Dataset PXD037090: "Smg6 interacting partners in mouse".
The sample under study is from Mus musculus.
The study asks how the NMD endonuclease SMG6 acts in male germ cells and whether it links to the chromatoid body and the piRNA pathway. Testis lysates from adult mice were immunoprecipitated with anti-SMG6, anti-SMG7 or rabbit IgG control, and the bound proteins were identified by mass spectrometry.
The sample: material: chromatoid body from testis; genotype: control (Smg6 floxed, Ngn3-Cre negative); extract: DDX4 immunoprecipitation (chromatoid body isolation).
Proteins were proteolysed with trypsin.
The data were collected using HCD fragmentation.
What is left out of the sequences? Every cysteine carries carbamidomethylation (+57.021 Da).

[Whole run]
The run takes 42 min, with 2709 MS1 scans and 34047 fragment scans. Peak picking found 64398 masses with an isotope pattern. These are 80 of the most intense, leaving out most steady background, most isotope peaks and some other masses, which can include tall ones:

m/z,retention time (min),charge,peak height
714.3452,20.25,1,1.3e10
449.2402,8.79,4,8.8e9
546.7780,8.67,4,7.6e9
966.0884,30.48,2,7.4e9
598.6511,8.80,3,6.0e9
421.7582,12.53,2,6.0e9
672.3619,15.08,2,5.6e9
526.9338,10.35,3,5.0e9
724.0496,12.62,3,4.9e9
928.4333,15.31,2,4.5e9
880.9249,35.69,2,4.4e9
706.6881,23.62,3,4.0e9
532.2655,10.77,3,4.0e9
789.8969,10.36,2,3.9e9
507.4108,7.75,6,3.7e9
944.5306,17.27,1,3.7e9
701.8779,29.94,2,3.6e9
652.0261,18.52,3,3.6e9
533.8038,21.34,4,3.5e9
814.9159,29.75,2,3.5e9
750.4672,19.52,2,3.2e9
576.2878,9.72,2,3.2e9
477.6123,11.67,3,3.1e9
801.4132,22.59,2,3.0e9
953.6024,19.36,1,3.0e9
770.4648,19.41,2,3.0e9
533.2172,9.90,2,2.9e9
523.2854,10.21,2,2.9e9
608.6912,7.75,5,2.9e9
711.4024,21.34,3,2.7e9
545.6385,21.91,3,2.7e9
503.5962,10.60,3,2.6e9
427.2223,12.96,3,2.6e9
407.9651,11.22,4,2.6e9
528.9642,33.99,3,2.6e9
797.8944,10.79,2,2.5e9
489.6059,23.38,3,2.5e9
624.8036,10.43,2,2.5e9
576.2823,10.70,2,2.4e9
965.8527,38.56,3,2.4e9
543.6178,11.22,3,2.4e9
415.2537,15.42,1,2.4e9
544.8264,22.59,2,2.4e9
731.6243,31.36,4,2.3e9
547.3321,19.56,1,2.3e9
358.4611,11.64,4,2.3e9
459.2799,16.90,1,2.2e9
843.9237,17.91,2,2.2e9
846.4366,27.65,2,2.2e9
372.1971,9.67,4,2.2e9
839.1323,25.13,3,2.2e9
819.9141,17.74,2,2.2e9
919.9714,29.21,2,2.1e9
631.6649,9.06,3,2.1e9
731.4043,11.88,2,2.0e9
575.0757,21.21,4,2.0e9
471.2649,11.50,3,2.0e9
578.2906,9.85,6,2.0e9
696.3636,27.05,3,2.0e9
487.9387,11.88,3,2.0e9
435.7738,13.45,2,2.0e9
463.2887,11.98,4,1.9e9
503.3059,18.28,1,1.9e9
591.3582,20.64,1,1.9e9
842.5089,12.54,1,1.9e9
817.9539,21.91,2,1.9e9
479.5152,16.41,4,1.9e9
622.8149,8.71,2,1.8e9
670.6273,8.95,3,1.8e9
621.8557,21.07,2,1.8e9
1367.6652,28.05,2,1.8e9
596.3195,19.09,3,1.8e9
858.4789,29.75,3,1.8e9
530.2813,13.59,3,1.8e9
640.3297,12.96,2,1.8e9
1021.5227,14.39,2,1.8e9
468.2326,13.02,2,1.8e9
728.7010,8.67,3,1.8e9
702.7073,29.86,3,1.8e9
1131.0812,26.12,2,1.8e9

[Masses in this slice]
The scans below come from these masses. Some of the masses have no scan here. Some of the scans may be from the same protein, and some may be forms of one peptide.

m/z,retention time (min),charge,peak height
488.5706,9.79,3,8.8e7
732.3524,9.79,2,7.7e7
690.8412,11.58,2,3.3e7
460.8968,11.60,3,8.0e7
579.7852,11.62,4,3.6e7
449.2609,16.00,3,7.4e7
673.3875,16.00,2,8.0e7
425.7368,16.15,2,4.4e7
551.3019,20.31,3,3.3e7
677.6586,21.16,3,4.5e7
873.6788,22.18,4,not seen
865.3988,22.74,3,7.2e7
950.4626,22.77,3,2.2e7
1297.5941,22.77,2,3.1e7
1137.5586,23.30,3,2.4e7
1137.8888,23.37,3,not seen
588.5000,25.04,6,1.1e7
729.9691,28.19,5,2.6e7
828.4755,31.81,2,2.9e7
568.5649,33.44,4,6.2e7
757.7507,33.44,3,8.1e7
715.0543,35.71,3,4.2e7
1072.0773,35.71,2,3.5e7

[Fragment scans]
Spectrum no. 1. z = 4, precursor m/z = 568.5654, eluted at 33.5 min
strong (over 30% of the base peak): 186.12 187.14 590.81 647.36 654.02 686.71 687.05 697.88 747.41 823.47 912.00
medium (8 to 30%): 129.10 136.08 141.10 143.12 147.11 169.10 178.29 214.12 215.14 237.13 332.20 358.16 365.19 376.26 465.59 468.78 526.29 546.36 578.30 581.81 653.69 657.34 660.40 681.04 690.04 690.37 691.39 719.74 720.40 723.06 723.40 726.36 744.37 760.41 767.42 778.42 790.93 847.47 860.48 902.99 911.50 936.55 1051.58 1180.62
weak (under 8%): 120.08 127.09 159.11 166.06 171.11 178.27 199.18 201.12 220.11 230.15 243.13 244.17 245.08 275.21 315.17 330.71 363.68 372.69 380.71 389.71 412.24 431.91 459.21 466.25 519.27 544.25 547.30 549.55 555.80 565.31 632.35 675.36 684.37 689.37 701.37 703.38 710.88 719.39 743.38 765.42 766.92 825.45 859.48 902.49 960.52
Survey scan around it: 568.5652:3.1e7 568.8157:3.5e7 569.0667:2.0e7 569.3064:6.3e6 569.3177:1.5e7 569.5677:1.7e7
ID: NVVHQLSVTLEDLYNGITKK
Match confidence: 99%
From: DnaJ homolog subfamily A member 4 (Dnaja4, Q9JMC3)
Peak assignments: 147.11 y(1); 275.21 y(2); 376.26 y(3); 546.36 y(5); 660.40 y(6); 330.71 y(6)^2; 823.47 y(7); 412.24 y(7)^2; 936.55 y(8); 468.78 y(8)^2; 1051.58 y(9); 526.29 y(9)^2; 1180.62 y(10); 590.81 y(10)^2; 647.36 y(11)^2; 431.91 y(11)^3; 697.88 y(12)^2; 465.59 y(12)^3; 747.41 y(13)^2; 790.93 y(14)^2; 847.47 y(15)^2; 911.50 y(16)^2; 653.69 y(17)^3; 686.71 y(18)^3; 719.74 y(19)^3; 214.12 b(2); 578.30 b(5); 691.39 b(6); 778.42 b(7); 389.71 b(7)^2; 129.10 y(1)-18; 581.81 y(10)-18^2; 689.37 y(12)-17^2; 902.49 y(16)-18^2; 902.99 y(16)-17^2; 760.41 b(7)-18; 380.71 b(7)-18^2; 859.48 b(8)-18; 960.52 b(9)-18; 186.12 a(2); 143.12 internal-GI-28; 171.11 internal-GI; 187.14 internal-TL-28; 201.12 internal-LS; 215.14 internal-TL; 230.15 internal-TK; 237.13 internal-VH; 243.13 internal-LE; 245.08 internal-ED; 358.16 internal-LED; 365.19 internal-VHQ; 459.21 internal-TLED; 136.08 Imm-Y; 654.02 y(17)^3 iso1; 687.05 y(18)^3 iso1; 912.00 y(16)^2 iso1

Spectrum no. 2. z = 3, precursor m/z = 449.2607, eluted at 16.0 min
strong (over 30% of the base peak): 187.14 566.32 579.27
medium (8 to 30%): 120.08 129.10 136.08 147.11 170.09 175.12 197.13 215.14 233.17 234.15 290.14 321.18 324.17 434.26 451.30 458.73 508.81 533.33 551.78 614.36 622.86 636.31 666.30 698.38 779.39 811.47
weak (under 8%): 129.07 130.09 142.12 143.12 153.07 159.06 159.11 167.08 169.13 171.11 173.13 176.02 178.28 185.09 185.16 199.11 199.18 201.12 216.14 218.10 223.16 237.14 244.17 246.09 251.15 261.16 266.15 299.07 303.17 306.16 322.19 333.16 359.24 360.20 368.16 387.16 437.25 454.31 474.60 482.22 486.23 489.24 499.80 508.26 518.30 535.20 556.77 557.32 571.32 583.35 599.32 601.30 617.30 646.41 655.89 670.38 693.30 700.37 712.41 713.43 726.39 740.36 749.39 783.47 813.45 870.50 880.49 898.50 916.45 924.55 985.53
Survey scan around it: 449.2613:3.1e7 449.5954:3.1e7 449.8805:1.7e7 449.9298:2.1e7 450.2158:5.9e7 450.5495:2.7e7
ID: TLDDRVLVISSK
Match confidence: 99%
From: DnaJ homolog subfamily A member 4 (Dnaja4, Q9JMC3)
Peak assignments: 147.11 y(1); 234.15 y(2); 321.18 y(3); 434.26 y(4); 533.33 y(5); 646.41 y(6); 451.30 y(8)^2; 508.81 y(9)^2; 566.32 y(10)^2; 622.86 y(11)^2; 215.14 b(2); 601.30 b(5); 700.37 b(6); 813.45 b(7); 129.10 y(1)-18; 130.09 y(1)-17; 216.14 y(2)-18; 303.17 y(3)-18; 499.80 y(9)-18^2; 557.32 y(10)-18^2; 197.13 b(2)-18; 187.14 a(2); 173.13 internal-IS-28; 201.12 internal-IS; 387.16 internal-DDR; 486.23 internal-DDRV
Looks chimeric with: NMSVHLSPCFR, 3+, precursor 449.88. Ions: 175.12 y(1); 246.09 b(2); 322.19 y(2); 482.22 y(3); 579.27 y(4); 666.30 y(5); 779.39 y(6); 916.45 y(7)

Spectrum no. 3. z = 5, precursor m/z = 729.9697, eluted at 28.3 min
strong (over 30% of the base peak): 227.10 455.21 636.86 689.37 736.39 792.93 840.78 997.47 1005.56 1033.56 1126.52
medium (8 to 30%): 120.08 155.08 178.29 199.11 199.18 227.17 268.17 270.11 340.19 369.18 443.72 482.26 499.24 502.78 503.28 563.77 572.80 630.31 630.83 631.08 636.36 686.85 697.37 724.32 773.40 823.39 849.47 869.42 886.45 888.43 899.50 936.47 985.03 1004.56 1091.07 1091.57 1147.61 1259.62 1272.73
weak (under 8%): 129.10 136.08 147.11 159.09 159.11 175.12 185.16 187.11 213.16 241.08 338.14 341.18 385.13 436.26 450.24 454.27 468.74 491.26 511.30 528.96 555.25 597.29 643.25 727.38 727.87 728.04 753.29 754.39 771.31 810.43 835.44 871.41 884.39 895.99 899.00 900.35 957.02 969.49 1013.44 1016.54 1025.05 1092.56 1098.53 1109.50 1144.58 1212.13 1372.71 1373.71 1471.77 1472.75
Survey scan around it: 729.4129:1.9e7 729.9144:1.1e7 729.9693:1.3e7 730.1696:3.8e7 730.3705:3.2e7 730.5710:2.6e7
ID: ILFHGEGDQEPELDPGDVIIVLDQKDHSVFQR
Match confidence: 99%
From: DnaJ homolog subfamily A member 4 (Dnaja4, Q9JMC3)
Peak assignments: 175.12 y(1); 450.24 y(3); 773.40 y(6); 888.43 y(7); 1016.54 y(8); 1144.58 y(9); 572.80 y(9)^2; 1259.62 y(10); 630.31 y(10)^2; 1372.71 y(11); 686.85 y(11)^2; 1471.77 y(12); 736.39 y(12)^2; 491.26 y(12)^3; 792.93 y(13)^2; 528.96 y(13)^3; 849.47 y(14)^2; 899.00 y(15)^2; 985.03 y(17)^2; 1033.56 y(18)^2; 689.37 y(18)^3; 1091.07 y(19)^2; 1147.61 y(20)^2; 1212.13 y(21)^2; 840.78 y(22)^3; 227.17 b(2); 511.30 b(4); 697.37 b(6); 754.39 b(7); 869.42 b(8); 997.47 b(9); 499.24 b(9)^2; 1126.52 b(10); 563.77 b(10)^2; 871.41 y(7)-17; 727.38 y(12)-18^2; 727.87 y(12)-17^2; 1025.05 y(18)-17^2; 340.19 b(6)-18^2; 1109.50 b(10)-17; 555.25 b(10)-17^2; 199.18 a(2); 155.08 internal-PG; 159.11 internal-SV-28; 185.16 internal-VI-28; 187.11 internal-SV; 199.11 internal-EP-28; 213.16 internal-VI; 227.10 internal-EP; 270.11 internal-DPG; 369.18 internal-PGDV; 385.13 internal-DPGD; 455.21 internal-PELD; 482.26 internal-PGDVI; 120.08 Imm-F; 899.50 y(15)^2 iso1; 1091.57 y(19)^2 iso1; 1373.71 y(11) iso1

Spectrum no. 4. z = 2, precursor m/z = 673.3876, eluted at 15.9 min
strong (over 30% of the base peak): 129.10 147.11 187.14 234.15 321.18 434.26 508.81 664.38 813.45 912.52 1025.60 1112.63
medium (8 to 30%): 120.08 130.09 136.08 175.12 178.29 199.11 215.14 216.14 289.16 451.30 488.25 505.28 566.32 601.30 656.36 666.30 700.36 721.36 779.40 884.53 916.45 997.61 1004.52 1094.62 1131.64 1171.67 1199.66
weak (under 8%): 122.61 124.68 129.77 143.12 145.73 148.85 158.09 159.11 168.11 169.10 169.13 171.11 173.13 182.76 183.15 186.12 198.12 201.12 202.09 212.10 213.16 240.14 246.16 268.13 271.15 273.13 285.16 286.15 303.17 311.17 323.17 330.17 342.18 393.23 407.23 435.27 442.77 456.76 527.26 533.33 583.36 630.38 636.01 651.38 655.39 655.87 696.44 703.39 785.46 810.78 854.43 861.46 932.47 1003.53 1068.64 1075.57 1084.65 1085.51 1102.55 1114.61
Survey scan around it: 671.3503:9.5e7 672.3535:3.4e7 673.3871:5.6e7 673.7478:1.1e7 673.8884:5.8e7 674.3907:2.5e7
The same neutral mass as scan 2, in a different charge state and at about the same time. Recurring here: that scan's y(1), y(2), y(3), y(4), y(5), y(8)^2, y(9)^2 and y(10)^2.
ID: TLDDRVLVISSK
Match confidence: 99%
From: DnaJ homolog subfamily A member 4 (Dnaja4, Q9JMC3)
Peak assignments: 147.11 y(1); 234.15 y(2); 321.18 y(3); 434.26 y(4); 533.33 y(5); 451.30 y(8)^2; 508.81 y(9)^2; 1131.64 y(10); 566.32 y(10)^2; 215.14 b(2); 330.17 b(3); 601.30 b(5); 700.36 b(6); 813.45 b(7); 407.23 b(7)^2; 912.52 b(8); 456.76 b(8)^2; 1025.60 b(9); 1112.63 b(10); 1199.66 b(11); 129.10 y(1)-18; 130.09 y(1)-17; 216.14 y(2)-18; 303.17 y(3)-18; 1114.61 y(10)-17; 1094.62 b(10)-18; 187.14 a(2); 785.46 a(7); 884.53 a(8); 997.61 a(9); 1171.67 a(11); 664.38 prec-18^2; 173.13 internal-IS-28; 201.12 internal-IS; 213.16 internal-VL

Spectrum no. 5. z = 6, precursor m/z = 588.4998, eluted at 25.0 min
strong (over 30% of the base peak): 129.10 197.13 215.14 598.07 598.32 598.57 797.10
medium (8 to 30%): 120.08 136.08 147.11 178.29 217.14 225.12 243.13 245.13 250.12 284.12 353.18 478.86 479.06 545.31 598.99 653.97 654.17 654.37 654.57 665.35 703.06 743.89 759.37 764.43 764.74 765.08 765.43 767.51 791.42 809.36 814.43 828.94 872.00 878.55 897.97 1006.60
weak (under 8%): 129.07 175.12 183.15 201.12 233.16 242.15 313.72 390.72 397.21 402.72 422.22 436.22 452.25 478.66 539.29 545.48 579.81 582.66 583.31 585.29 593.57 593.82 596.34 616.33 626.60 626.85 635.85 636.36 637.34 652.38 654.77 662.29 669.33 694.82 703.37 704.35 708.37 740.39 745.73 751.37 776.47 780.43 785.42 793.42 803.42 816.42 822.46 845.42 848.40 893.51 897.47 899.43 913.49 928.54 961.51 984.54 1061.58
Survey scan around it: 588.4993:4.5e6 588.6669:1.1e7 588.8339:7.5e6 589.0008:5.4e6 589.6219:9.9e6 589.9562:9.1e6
ID: not identified

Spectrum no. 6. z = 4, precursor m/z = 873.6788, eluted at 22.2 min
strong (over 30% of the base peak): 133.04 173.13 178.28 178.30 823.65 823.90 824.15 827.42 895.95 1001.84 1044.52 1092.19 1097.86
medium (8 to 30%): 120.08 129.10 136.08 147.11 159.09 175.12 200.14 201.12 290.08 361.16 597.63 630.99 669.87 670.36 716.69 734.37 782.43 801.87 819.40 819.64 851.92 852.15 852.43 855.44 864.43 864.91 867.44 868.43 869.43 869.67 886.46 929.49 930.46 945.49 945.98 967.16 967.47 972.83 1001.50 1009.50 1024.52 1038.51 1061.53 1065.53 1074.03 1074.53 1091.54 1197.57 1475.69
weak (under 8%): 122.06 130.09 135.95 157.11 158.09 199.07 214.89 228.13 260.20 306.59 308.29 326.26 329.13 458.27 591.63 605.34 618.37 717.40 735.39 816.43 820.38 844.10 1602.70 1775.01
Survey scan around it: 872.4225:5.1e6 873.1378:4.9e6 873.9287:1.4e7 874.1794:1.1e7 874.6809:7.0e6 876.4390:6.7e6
ID: SLCESEEQRLLEQVHGEEERAHQSILTQR
Match confidence: 99%
From: B box and SPRY domain-containing protein (Bspry, Q80YW5)
Peak assignments: 175.12 y(1); 605.34 y(10)^2; 669.87 y(11)^2; 734.37 y(12)^2; 827.42 y(14)^2; 895.95 y(15)^2; 597.63 y(15)^3; 945.49 y(16)^2; 1009.50 y(17)^2; 1074.03 y(18)^2; 886.46 y(22)^3; 929.49 y(23)^3; 1001.50 y(25)^3; 1044.52 y(26)^3; 1097.86 y(27)^3; 823.65 y(27)^4; 851.92 y(28)^4; 201.12 b(2); 361.16 b(3); 801.87 b(13)^2; 157.11 y(1)-18; 158.09 y(1)-17; 1065.53 y(18)-17^2; 173.13 a(2); 869.43 prec-17^4; 200.14 internal-QV-28; 228.13 internal-QV; 290.08 internal-CE; 133.04 Imm-C(cam); 823.90 y(27)^4 iso1; 824.15 y(27)^4 iso2; 1001.84 y(25)^3 iso1; 1074.53 y(18)^2 iso1

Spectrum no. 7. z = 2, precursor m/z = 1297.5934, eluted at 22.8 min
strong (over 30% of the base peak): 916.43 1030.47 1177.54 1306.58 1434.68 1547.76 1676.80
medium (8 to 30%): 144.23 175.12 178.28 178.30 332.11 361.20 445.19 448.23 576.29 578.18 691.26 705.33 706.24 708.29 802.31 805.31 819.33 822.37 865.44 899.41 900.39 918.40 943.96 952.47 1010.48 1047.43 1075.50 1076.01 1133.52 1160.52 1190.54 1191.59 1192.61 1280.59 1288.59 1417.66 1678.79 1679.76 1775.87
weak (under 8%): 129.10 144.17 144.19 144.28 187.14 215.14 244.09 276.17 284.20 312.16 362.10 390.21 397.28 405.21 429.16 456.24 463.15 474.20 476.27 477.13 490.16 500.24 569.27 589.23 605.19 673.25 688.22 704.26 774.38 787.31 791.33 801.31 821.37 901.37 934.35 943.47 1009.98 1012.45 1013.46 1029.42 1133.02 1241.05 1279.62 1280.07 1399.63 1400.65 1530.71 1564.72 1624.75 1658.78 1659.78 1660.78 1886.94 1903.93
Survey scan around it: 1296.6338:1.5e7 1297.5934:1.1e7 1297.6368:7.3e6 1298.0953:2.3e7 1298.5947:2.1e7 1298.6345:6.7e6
ID: ITDDMDQVELKEFNPNEQSWR
Match confidence: 99%
From: DnaJ homolog subfamily A member 4 (Dnaja4, Q9JMC3)
Peak assignments: 175.12 y(1); 361.20 y(2); 448.23 y(3); 576.29 y(4); 705.33 y(5); 916.43 y(7); 1030.47 y(8); 1177.54 y(9); 1306.58 y(10); 1434.68 y(11); 1547.76 y(12); 774.38 y(12)^2; 1676.80 y(13); 1775.87 y(14); 1903.93 y(15); 952.47 y(15)^2; 1009.98 y(16)^2; 1075.50 y(17)^2; 1133.02 y(18)^2; 1190.54 y(19)^2; 1241.05 y(20)^2; 215.14 b(2); 445.19 b(4); 691.26 b(6); 819.33 b(7); 918.40 b(8); 1047.43 b(9); 1160.52 b(10); 1417.66 b(12); 1564.72 b(13); 899.41 y(7)-17; 1012.45 y(8)-18; 1658.78 y(13)-18; 1659.78 y(13)-17; 943.47 y(15)-18^2; 943.96 y(15)-17^2; 312.16 b(3)-18; 673.25 b(6)-18; 801.31 b(7)-18; 900.39 b(8)-18; 901.37 b(8)-17; 1029.42 b(9)-18; 1399.63 b(12)-18; 187.14 a(2); 791.33 a(7); 244.09 internal-DQ; 332.11 internal-TDD; 362.10 internal-DDM; 405.21 internal-KEF; 463.15 internal-TDDM; 474.20 internal-MDQV; 477.13 internal-DDMD; 490.16 internal-DMDQ; 1010.48 y(16)^2 iso1; 1076.01 y(17)^2 iso1; 1133.52 y(18)^2 iso1; 1660.78 y(13)-17 iso1

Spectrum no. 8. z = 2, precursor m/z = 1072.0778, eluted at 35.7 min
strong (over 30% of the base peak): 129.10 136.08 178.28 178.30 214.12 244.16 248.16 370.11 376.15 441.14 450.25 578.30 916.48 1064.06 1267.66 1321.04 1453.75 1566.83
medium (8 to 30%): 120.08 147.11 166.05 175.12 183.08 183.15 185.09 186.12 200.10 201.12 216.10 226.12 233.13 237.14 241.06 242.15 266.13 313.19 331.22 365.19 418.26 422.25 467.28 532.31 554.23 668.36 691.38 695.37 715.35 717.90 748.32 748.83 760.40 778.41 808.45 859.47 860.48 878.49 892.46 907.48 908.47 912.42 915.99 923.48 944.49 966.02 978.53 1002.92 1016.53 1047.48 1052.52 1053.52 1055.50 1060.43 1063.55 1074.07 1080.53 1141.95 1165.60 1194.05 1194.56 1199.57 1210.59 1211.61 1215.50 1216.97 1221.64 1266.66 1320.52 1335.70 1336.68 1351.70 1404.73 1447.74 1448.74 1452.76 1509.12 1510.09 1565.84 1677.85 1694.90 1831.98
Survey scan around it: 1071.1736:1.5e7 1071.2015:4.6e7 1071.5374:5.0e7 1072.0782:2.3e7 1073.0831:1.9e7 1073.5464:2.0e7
Relative to scan 1, this peptide measures about 128.09 Da lighter. Shared peaks include scan 1's b(2), b(5), b(6), b(7) and y(1). Moved by the same mass: that scan's y(3) to 248.16 (y(2) here), y(5) to 418.26 (y(4) here), y(6) to 532.31 (y(5) here), y(7) to 695.37 (y(6) here), y(8) to 808.45 (y(7) here).
ID: NVVHQLSVTLEDLYNGITK
Match confidence: 99%
From: DnaJ homolog subfamily A member 4 (Dnaja4, Q9JMC3)
Peak assignments: 147.11 y(1); 248.16 y(2); 418.26 y(4); 532.31 y(5); 695.37 y(6); 808.45 y(7); 923.48 y(8); 1052.52 y(9); 1165.60 y(10); 1266.66 y(11); 1452.76 y(13); 1565.84 y(14); 915.99 y(16)^2; 214.12 b(2); 313.19 b(3); 450.25 b(4); 578.30 b(5); 691.38 b(6); 778.41 b(7); 978.53 b(9); 1335.70 b(12); 668.36 b(12)^2; 129.10 y(1)-18; 907.48 y(16)-17^2; 760.40 b(7)-18; 859.47 b(8)-18; 186.12 a(2); 422.25 a(4); 1063.55 prec-17^2; 365.19 internal-VHQ; 136.08 Imm-Y; 860.48 b(8)-18 iso1; 1064.06 prec-17^2 iso1

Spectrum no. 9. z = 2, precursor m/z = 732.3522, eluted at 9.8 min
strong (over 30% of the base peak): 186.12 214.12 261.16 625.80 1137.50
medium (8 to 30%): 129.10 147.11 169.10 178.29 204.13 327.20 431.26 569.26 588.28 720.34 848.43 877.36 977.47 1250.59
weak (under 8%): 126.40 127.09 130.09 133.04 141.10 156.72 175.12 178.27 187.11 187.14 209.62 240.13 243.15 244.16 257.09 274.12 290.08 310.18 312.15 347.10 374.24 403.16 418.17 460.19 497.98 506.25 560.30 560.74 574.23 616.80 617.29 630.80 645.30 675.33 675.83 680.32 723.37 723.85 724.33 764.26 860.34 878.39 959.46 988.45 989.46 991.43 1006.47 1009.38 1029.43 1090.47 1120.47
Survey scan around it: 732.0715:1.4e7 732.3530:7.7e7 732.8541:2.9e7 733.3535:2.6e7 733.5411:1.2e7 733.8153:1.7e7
ID: NVICEKCEGIGGK
Match confidence: 99%
From: DnaJ homolog subfamily A member 4 (Dnaja4, Q9JMC3)
Peak assignments: 147.11 y(1); 204.13 y(2); 261.16 y(3); 374.24 y(4); 431.26 y(5); 560.30 y(6); 720.34 y(7); 848.43 y(8); 977.47 y(9); 1137.50 y(10); 569.26 y(10)^2; 1250.59 y(11); 625.80 y(11)^2; 675.33 y(12)^2; 214.12 b(2); 327.20 b(3); 1090.47 b(9); 129.10 y(1)-18; 130.09 y(1)-17; 187.11 y(2)-17; 243.15 y(3)-18; 959.46 y(9)-18; 1120.47 y(10)-17; 560.74 y(10)-17^2; 616.80 y(11)-18^2; 617.29 y(11)-17^2; 310.18 b(3)-17; 186.12 a(2); 723.85 prec-17^2; 274.12 internal-IC; 290.08 internal-CE; 347.10 internal-CEG; 403.16 internal-ICE; 418.17 internal-CEK; 460.19 internal-CEGI; 133.04 Imm-C(cam)

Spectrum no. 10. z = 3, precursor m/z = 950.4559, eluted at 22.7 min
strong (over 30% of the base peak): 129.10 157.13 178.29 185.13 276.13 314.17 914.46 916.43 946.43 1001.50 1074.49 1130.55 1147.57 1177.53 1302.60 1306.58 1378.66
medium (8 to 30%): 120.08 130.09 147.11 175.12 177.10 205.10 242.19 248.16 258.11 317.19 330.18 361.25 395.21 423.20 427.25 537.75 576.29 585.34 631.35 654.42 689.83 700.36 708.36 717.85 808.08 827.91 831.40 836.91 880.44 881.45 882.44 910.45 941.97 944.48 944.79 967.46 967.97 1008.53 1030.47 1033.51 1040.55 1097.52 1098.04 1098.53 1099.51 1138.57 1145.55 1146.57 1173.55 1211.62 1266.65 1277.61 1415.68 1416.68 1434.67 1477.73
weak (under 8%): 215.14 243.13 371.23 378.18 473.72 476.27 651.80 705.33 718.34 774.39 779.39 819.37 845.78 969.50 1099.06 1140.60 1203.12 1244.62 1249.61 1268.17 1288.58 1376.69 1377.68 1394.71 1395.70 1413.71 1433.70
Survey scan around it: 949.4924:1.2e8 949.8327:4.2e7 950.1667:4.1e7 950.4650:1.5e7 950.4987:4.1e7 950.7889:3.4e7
Relative to scan 7, the neutral mass is about 255.17 Da heavier. Shared peaks include scan 7's y(4), y(5), y(7), y(8), y(9), y(10), y(11) and y(12)^2. Moved by the same mass: that scan's b(4) to 700.36 (b(6) here), b(6) to 946.43 (b(8) here), b(7) to 1074.49 (b(9) here), b(8) to 1173.55 (b(10) here), b(9) to 1302.60 (b(11) here).
ID: VRITDDMDQVELKEFNPNEQSWR
Match confidence: 99%
From: DnaJ homolog subfamily A member 4 (Dnaja4, Q9JMC3)
Peak assignments: 175.12 y(1); 576.29 y(4); 705.33 y(5); 819.37 y(6); 916.43 y(7); 1030.47 y(8); 1177.53 y(9); 1306.58 y(10); 1434.67 y(11); 717.85 y(11)^2; 774.39 y(12)^2; 585.34 b(5); 700.36 b(6); 831.40 b(7); 946.43 b(8); 473.72 b(8)^2; 1074.49 b(9); 537.75 b(9)^2; 1173.55 b(10); 1302.60 b(11); 651.80 b(11)^2; 1415.68 b(12); 708.36 b(12)^2; 836.91 b(14)^2; 910.45 b(15)^2; 967.46 b(16)^2; 1288.58 y(10)-18; 1416.68 y(11)-18; 120.08 b(2)-17^2; 827.91 b(14)-18^2; 944.79 prec-17^3; 371.23 internal-ELK

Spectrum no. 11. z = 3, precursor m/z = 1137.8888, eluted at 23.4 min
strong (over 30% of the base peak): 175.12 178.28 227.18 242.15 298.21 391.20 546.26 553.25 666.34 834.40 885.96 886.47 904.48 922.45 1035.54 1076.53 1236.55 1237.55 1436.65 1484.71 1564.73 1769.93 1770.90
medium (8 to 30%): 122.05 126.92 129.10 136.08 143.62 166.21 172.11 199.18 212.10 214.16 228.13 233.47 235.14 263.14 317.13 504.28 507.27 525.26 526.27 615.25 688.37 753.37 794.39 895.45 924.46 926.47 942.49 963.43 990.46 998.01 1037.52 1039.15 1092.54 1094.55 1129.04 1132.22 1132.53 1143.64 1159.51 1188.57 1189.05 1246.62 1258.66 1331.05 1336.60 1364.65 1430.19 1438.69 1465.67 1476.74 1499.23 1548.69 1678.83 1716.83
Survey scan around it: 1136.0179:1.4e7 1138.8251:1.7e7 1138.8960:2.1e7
ID: GMQVHIQQIGPGMVQ[Deamidated]QIQTVCIECKGQGER isolated at M+1
Match confidence: 40%
Other candidates: GMQVHIQQIGPGMVQQ[Deamidated]IQTVCIECKGQGER isolated at M+1, probability 25%; GMQVHIQQIGPGMVQQIQTVCIECKGQGER isolated at M+2, probability 15%; GMQVHIQQIGPGMVQQIQ[Deamidated]TVCIECKGQGER isolated at M+1, probability 5%
From: DnaJ homolog subfamily A member 4 (Dnaja4, Q9JMC3)
Peak assignments for the leading candidate: 175.12 y(1); 546.26 y(5); 834.40 y(7); 963.43 y(8); 1076.53 y(9); 1236.55 y(10); 1436.65 y(12); 1564.73 y(13); 1188.57 y(21)^2; 317.13 b(3); 553.25 b(5); 666.34 b(6); 794.39 b(7); 922.45 b(8); 1035.54 b(9); 1092.54 b(10); 1246.62 b(12); 1476.74 b(14); 1364.65 y(24)-17^2; 1716.83 b(16)-17; 525.26 a(5); 212.10 internal-GPG

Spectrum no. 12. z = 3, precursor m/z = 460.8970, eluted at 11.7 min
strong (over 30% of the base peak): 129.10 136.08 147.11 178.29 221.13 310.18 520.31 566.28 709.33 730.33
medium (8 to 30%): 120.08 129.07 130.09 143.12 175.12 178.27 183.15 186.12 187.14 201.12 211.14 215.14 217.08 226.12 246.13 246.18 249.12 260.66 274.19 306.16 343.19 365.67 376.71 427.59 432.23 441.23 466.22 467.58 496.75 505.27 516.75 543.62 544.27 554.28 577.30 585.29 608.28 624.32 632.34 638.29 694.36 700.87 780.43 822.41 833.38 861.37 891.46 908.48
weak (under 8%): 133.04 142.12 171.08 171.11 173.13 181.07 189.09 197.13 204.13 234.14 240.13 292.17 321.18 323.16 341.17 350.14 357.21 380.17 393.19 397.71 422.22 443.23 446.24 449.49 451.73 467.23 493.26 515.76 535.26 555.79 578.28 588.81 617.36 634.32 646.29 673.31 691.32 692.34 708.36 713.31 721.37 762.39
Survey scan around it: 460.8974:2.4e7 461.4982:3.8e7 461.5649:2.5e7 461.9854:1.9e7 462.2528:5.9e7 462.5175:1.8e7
ID: CIRNEGMPIYK
Match confidence: 99%
From: DnaJ homolog subfamily A member 4 (Dnaja4, Q9JMC3)
Peak assignments: 147.11 y(1); 310.18 y(2); 520.31 y(4); 260.66 y(4)^2; 554.28 y(9)^2; 544.27 b(4); 673.31 b(5); 730.33 b(6); 365.67 b(6)^2; 861.37 b(7); 129.10 y(1)-18; 130.09 y(1)-17; 292.17 y(2)-18; 467.23 y(8)-18^2; 713.31 b(6)-17; 133.04 a(1); 246.13 a(2); 833.38 a(7); 136.08 Imm-Y
Looks chimeric with: LTDIHGNALQYNKEVK, 4+, precursor 461.50. Ions: 215.14 b(2); 246.18 y(2); 617.36 y(5); 780.43 y(6); 822.41 b(8); 908.48 y(7)

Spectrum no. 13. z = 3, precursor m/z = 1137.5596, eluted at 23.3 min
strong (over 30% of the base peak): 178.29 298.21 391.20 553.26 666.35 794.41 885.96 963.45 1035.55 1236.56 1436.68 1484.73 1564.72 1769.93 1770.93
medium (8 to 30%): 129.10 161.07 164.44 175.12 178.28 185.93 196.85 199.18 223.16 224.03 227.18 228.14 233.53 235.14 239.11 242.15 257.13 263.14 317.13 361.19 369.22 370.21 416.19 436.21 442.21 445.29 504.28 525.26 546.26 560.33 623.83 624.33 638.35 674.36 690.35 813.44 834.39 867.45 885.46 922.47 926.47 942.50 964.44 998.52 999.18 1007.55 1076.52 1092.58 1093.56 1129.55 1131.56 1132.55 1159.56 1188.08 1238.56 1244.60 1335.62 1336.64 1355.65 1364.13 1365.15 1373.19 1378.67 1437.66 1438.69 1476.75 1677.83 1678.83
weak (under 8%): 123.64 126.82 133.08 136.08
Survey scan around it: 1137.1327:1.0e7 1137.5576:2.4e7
ID: GMQVHIQQIGPGMVQQIQTVCIECKGQGER isolated at M+1
Match confidence: 90%
From: DnaJ homolog subfamily A member 4 (Dnaja4, Q9JMC3)
Peak assignments: 175.12 y(1); 361.19 y(3); 546.26 y(5); 674.36 y(6); 834.39 y(7); 963.45 y(8); 1076.52 y(9); 1236.56 y(10); 1335.62 y(11); 1436.68 y(12); 1564.72 y(13); 1677.83 y(14); 1159.56 y(20)^2; 1188.08 y(21)^2; 1244.60 y(22)^2; 317.13 b(3); 416.19 b(4); 553.26 b(5); 666.35 b(6); 794.41 b(7); 922.47 b(8); 1035.55 b(9); 1092.58 b(10); 623.83 b(12)^2; 1476.75 b(14); 1364.13 y(24)-17^2; 161.07 a(2); 525.26 a(5); 638.35 a(6); 1131.56 prec-17^3; 228.14 internal-QV; 242.15 internal-IQ; 257.13 internal-QQ; 1678.83 y(14) iso1

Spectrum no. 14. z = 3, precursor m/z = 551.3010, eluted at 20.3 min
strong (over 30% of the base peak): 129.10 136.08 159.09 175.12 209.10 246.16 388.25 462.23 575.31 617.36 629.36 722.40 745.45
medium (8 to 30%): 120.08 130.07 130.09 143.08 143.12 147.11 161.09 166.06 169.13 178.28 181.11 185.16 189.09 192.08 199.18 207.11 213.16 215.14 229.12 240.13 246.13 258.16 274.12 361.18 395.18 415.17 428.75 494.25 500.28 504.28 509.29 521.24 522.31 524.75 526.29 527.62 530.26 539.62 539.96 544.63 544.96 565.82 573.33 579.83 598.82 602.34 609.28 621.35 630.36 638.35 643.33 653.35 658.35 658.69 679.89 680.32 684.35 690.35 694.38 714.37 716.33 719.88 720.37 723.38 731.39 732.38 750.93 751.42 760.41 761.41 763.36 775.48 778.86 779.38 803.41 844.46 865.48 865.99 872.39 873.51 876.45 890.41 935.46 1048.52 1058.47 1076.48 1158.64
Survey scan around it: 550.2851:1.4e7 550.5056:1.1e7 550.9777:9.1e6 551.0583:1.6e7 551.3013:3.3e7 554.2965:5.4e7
ID: AHWVDAVQKLDTLR
Match confidence: 99%
From: B box and SPRY domain-containing protein (Bspry, Q80YW5)
Peak assignments: 175.12 y(1); 504.28 y(4); 617.36 y(5); 745.45 y(6); 873.51 y(7); 522.31 y(9)^2; 1158.64 y(10); 579.83 y(10)^2; 629.36 y(11)^2; 722.40 y(12)^2; 527.62 y(13)^3; 209.10 b(2); 395.18 b(3); 494.25 b(4); 609.28 b(5); 680.32 b(6); 779.38 b(7); 428.75 y(7)-17^2; 189.09 b(3)-18^2; 890.41 b(8)-17; 181.11 a(2); 159.09 Imm-W

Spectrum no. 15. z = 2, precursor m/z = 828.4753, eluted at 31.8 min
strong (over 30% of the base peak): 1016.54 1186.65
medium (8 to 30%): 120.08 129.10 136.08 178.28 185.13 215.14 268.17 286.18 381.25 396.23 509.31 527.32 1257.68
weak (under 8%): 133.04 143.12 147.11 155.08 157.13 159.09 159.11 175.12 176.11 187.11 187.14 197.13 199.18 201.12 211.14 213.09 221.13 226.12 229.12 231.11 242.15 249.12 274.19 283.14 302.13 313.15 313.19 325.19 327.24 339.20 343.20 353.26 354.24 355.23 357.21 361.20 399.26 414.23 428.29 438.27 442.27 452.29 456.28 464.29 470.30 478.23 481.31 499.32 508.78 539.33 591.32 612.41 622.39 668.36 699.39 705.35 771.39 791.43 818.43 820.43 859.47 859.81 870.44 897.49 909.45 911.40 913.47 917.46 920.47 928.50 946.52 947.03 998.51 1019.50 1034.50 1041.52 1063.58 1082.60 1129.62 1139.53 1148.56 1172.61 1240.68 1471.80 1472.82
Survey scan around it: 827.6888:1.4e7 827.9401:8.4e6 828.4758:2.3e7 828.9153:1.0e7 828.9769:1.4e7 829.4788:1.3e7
ID: no reliable match

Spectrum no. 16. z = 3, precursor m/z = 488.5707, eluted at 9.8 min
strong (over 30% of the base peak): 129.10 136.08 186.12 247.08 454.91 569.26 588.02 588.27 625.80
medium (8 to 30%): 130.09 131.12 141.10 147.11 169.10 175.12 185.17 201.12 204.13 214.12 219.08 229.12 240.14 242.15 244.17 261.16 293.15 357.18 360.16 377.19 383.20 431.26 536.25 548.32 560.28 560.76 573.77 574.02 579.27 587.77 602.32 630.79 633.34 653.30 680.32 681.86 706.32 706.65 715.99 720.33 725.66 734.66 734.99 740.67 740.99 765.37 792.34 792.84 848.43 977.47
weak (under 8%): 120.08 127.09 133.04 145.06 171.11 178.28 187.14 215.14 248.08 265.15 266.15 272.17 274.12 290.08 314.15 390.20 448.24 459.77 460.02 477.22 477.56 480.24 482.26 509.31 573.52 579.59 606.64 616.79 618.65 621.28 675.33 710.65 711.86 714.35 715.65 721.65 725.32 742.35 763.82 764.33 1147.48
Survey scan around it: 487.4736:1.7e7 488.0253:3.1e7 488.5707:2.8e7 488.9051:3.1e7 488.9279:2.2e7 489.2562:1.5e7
The same neutral mass as scan 9, at another charge and at about the same time. Recurring here: that scan's y(3), y(5), y(7), y(8), y(9), y(10)^2, y(11)^2 and y(12)^2.
ID: NVICEKCEGIGGK
Match confidence: 99%
From: DnaJ homolog subfamily A member 4 (Dnaja4, Q9JMC3)
Peak assignments: 147.11 y(1); 204.13 y(2); 261.16 y(3); 431.26 y(5); 720.33 y(7); 848.43 y(8); 977.47 y(9); 569.26 y(10)^2; 625.80 y(11)^2; 675.33 y(12)^2; 214.12 b(2); 630.79 b(11)^2; 129.10 y(1)-18; 130.09 y(1)-17; 480.24 y(9)-18^2; 616.79 y(11)-18^2; 186.12 a(2); 357.18 internal-EGIG; 133.04 Imm-C(cam)

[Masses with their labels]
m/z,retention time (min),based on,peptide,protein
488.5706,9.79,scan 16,NVICEKCEGIGGK,Dnaja4
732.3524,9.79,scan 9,NVICEKCEGIGGK,Dnaja4
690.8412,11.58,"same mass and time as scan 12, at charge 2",CIRNEGMPIYK,Dnaja4
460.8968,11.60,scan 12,CIRNEGMPIYK,Dnaja4
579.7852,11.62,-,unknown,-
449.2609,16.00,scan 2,TLDDRVLVISSK,Dnaja4
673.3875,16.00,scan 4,TLDDRVLVISSK,Dnaja4
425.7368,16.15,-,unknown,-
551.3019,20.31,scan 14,AHWVDAVQKLDTLR,Bspry
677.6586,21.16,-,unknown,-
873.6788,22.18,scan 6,SLCESEEQRLLEQVHGEEERAHQSILTQR,Bspry
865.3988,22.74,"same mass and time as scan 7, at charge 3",ITDDMDQVELKEFNPNEQSWR,Dnaja4
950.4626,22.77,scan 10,VRITDDMDQVELKEFNPNEQSWR,Dnaja4
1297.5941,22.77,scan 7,ITDDMDQVELKEFNPNEQSWR,Dnaja4
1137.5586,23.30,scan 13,GMQVHIQQIGPGMVQQIQTVCIECKGQGER isolated at M+1,Dnaja4
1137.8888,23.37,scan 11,GMQVHIQQIGPGMVQ[Deamidated]QIQTVCIECKGQGER isolated at M+1 (uncertain),Dnaja4
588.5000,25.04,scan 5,unknown,-
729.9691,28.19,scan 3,ILFHGEGDQEPELDPGDVIIVLDQKDHSVFQR,Dnaja4
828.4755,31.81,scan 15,unknown,-
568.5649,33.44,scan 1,NVVHQLSVTLEDLYNGITKK,Dnaja4
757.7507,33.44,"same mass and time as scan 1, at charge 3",NVVHQLSVTLEDLYNGITKK,Dnaja4
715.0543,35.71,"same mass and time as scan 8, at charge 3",NVVHQLSVTLEDLYNGITK,Dnaja4
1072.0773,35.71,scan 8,NVVHQLSVTLEDLYNGITK,Dnaja4

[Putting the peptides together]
- Scans 1, 2, 3, 4, 7, 8, 9, 10, 11, 12, 13 and 16: 9 peptides of DnaJ homolog subfamily A member 4 (Dnaja4, Q9JMC3). These scans cover residues 107-126, 132-144, 158-187, 223-254, 280-291, 303-313 and 353-375 of its 397 residues.
- Scans 6 and 14: 2 peptides of B box and SPRY domain-containing protein (Bspry, Q80YW5). These scans cover residues 167-209 of its 473 residues.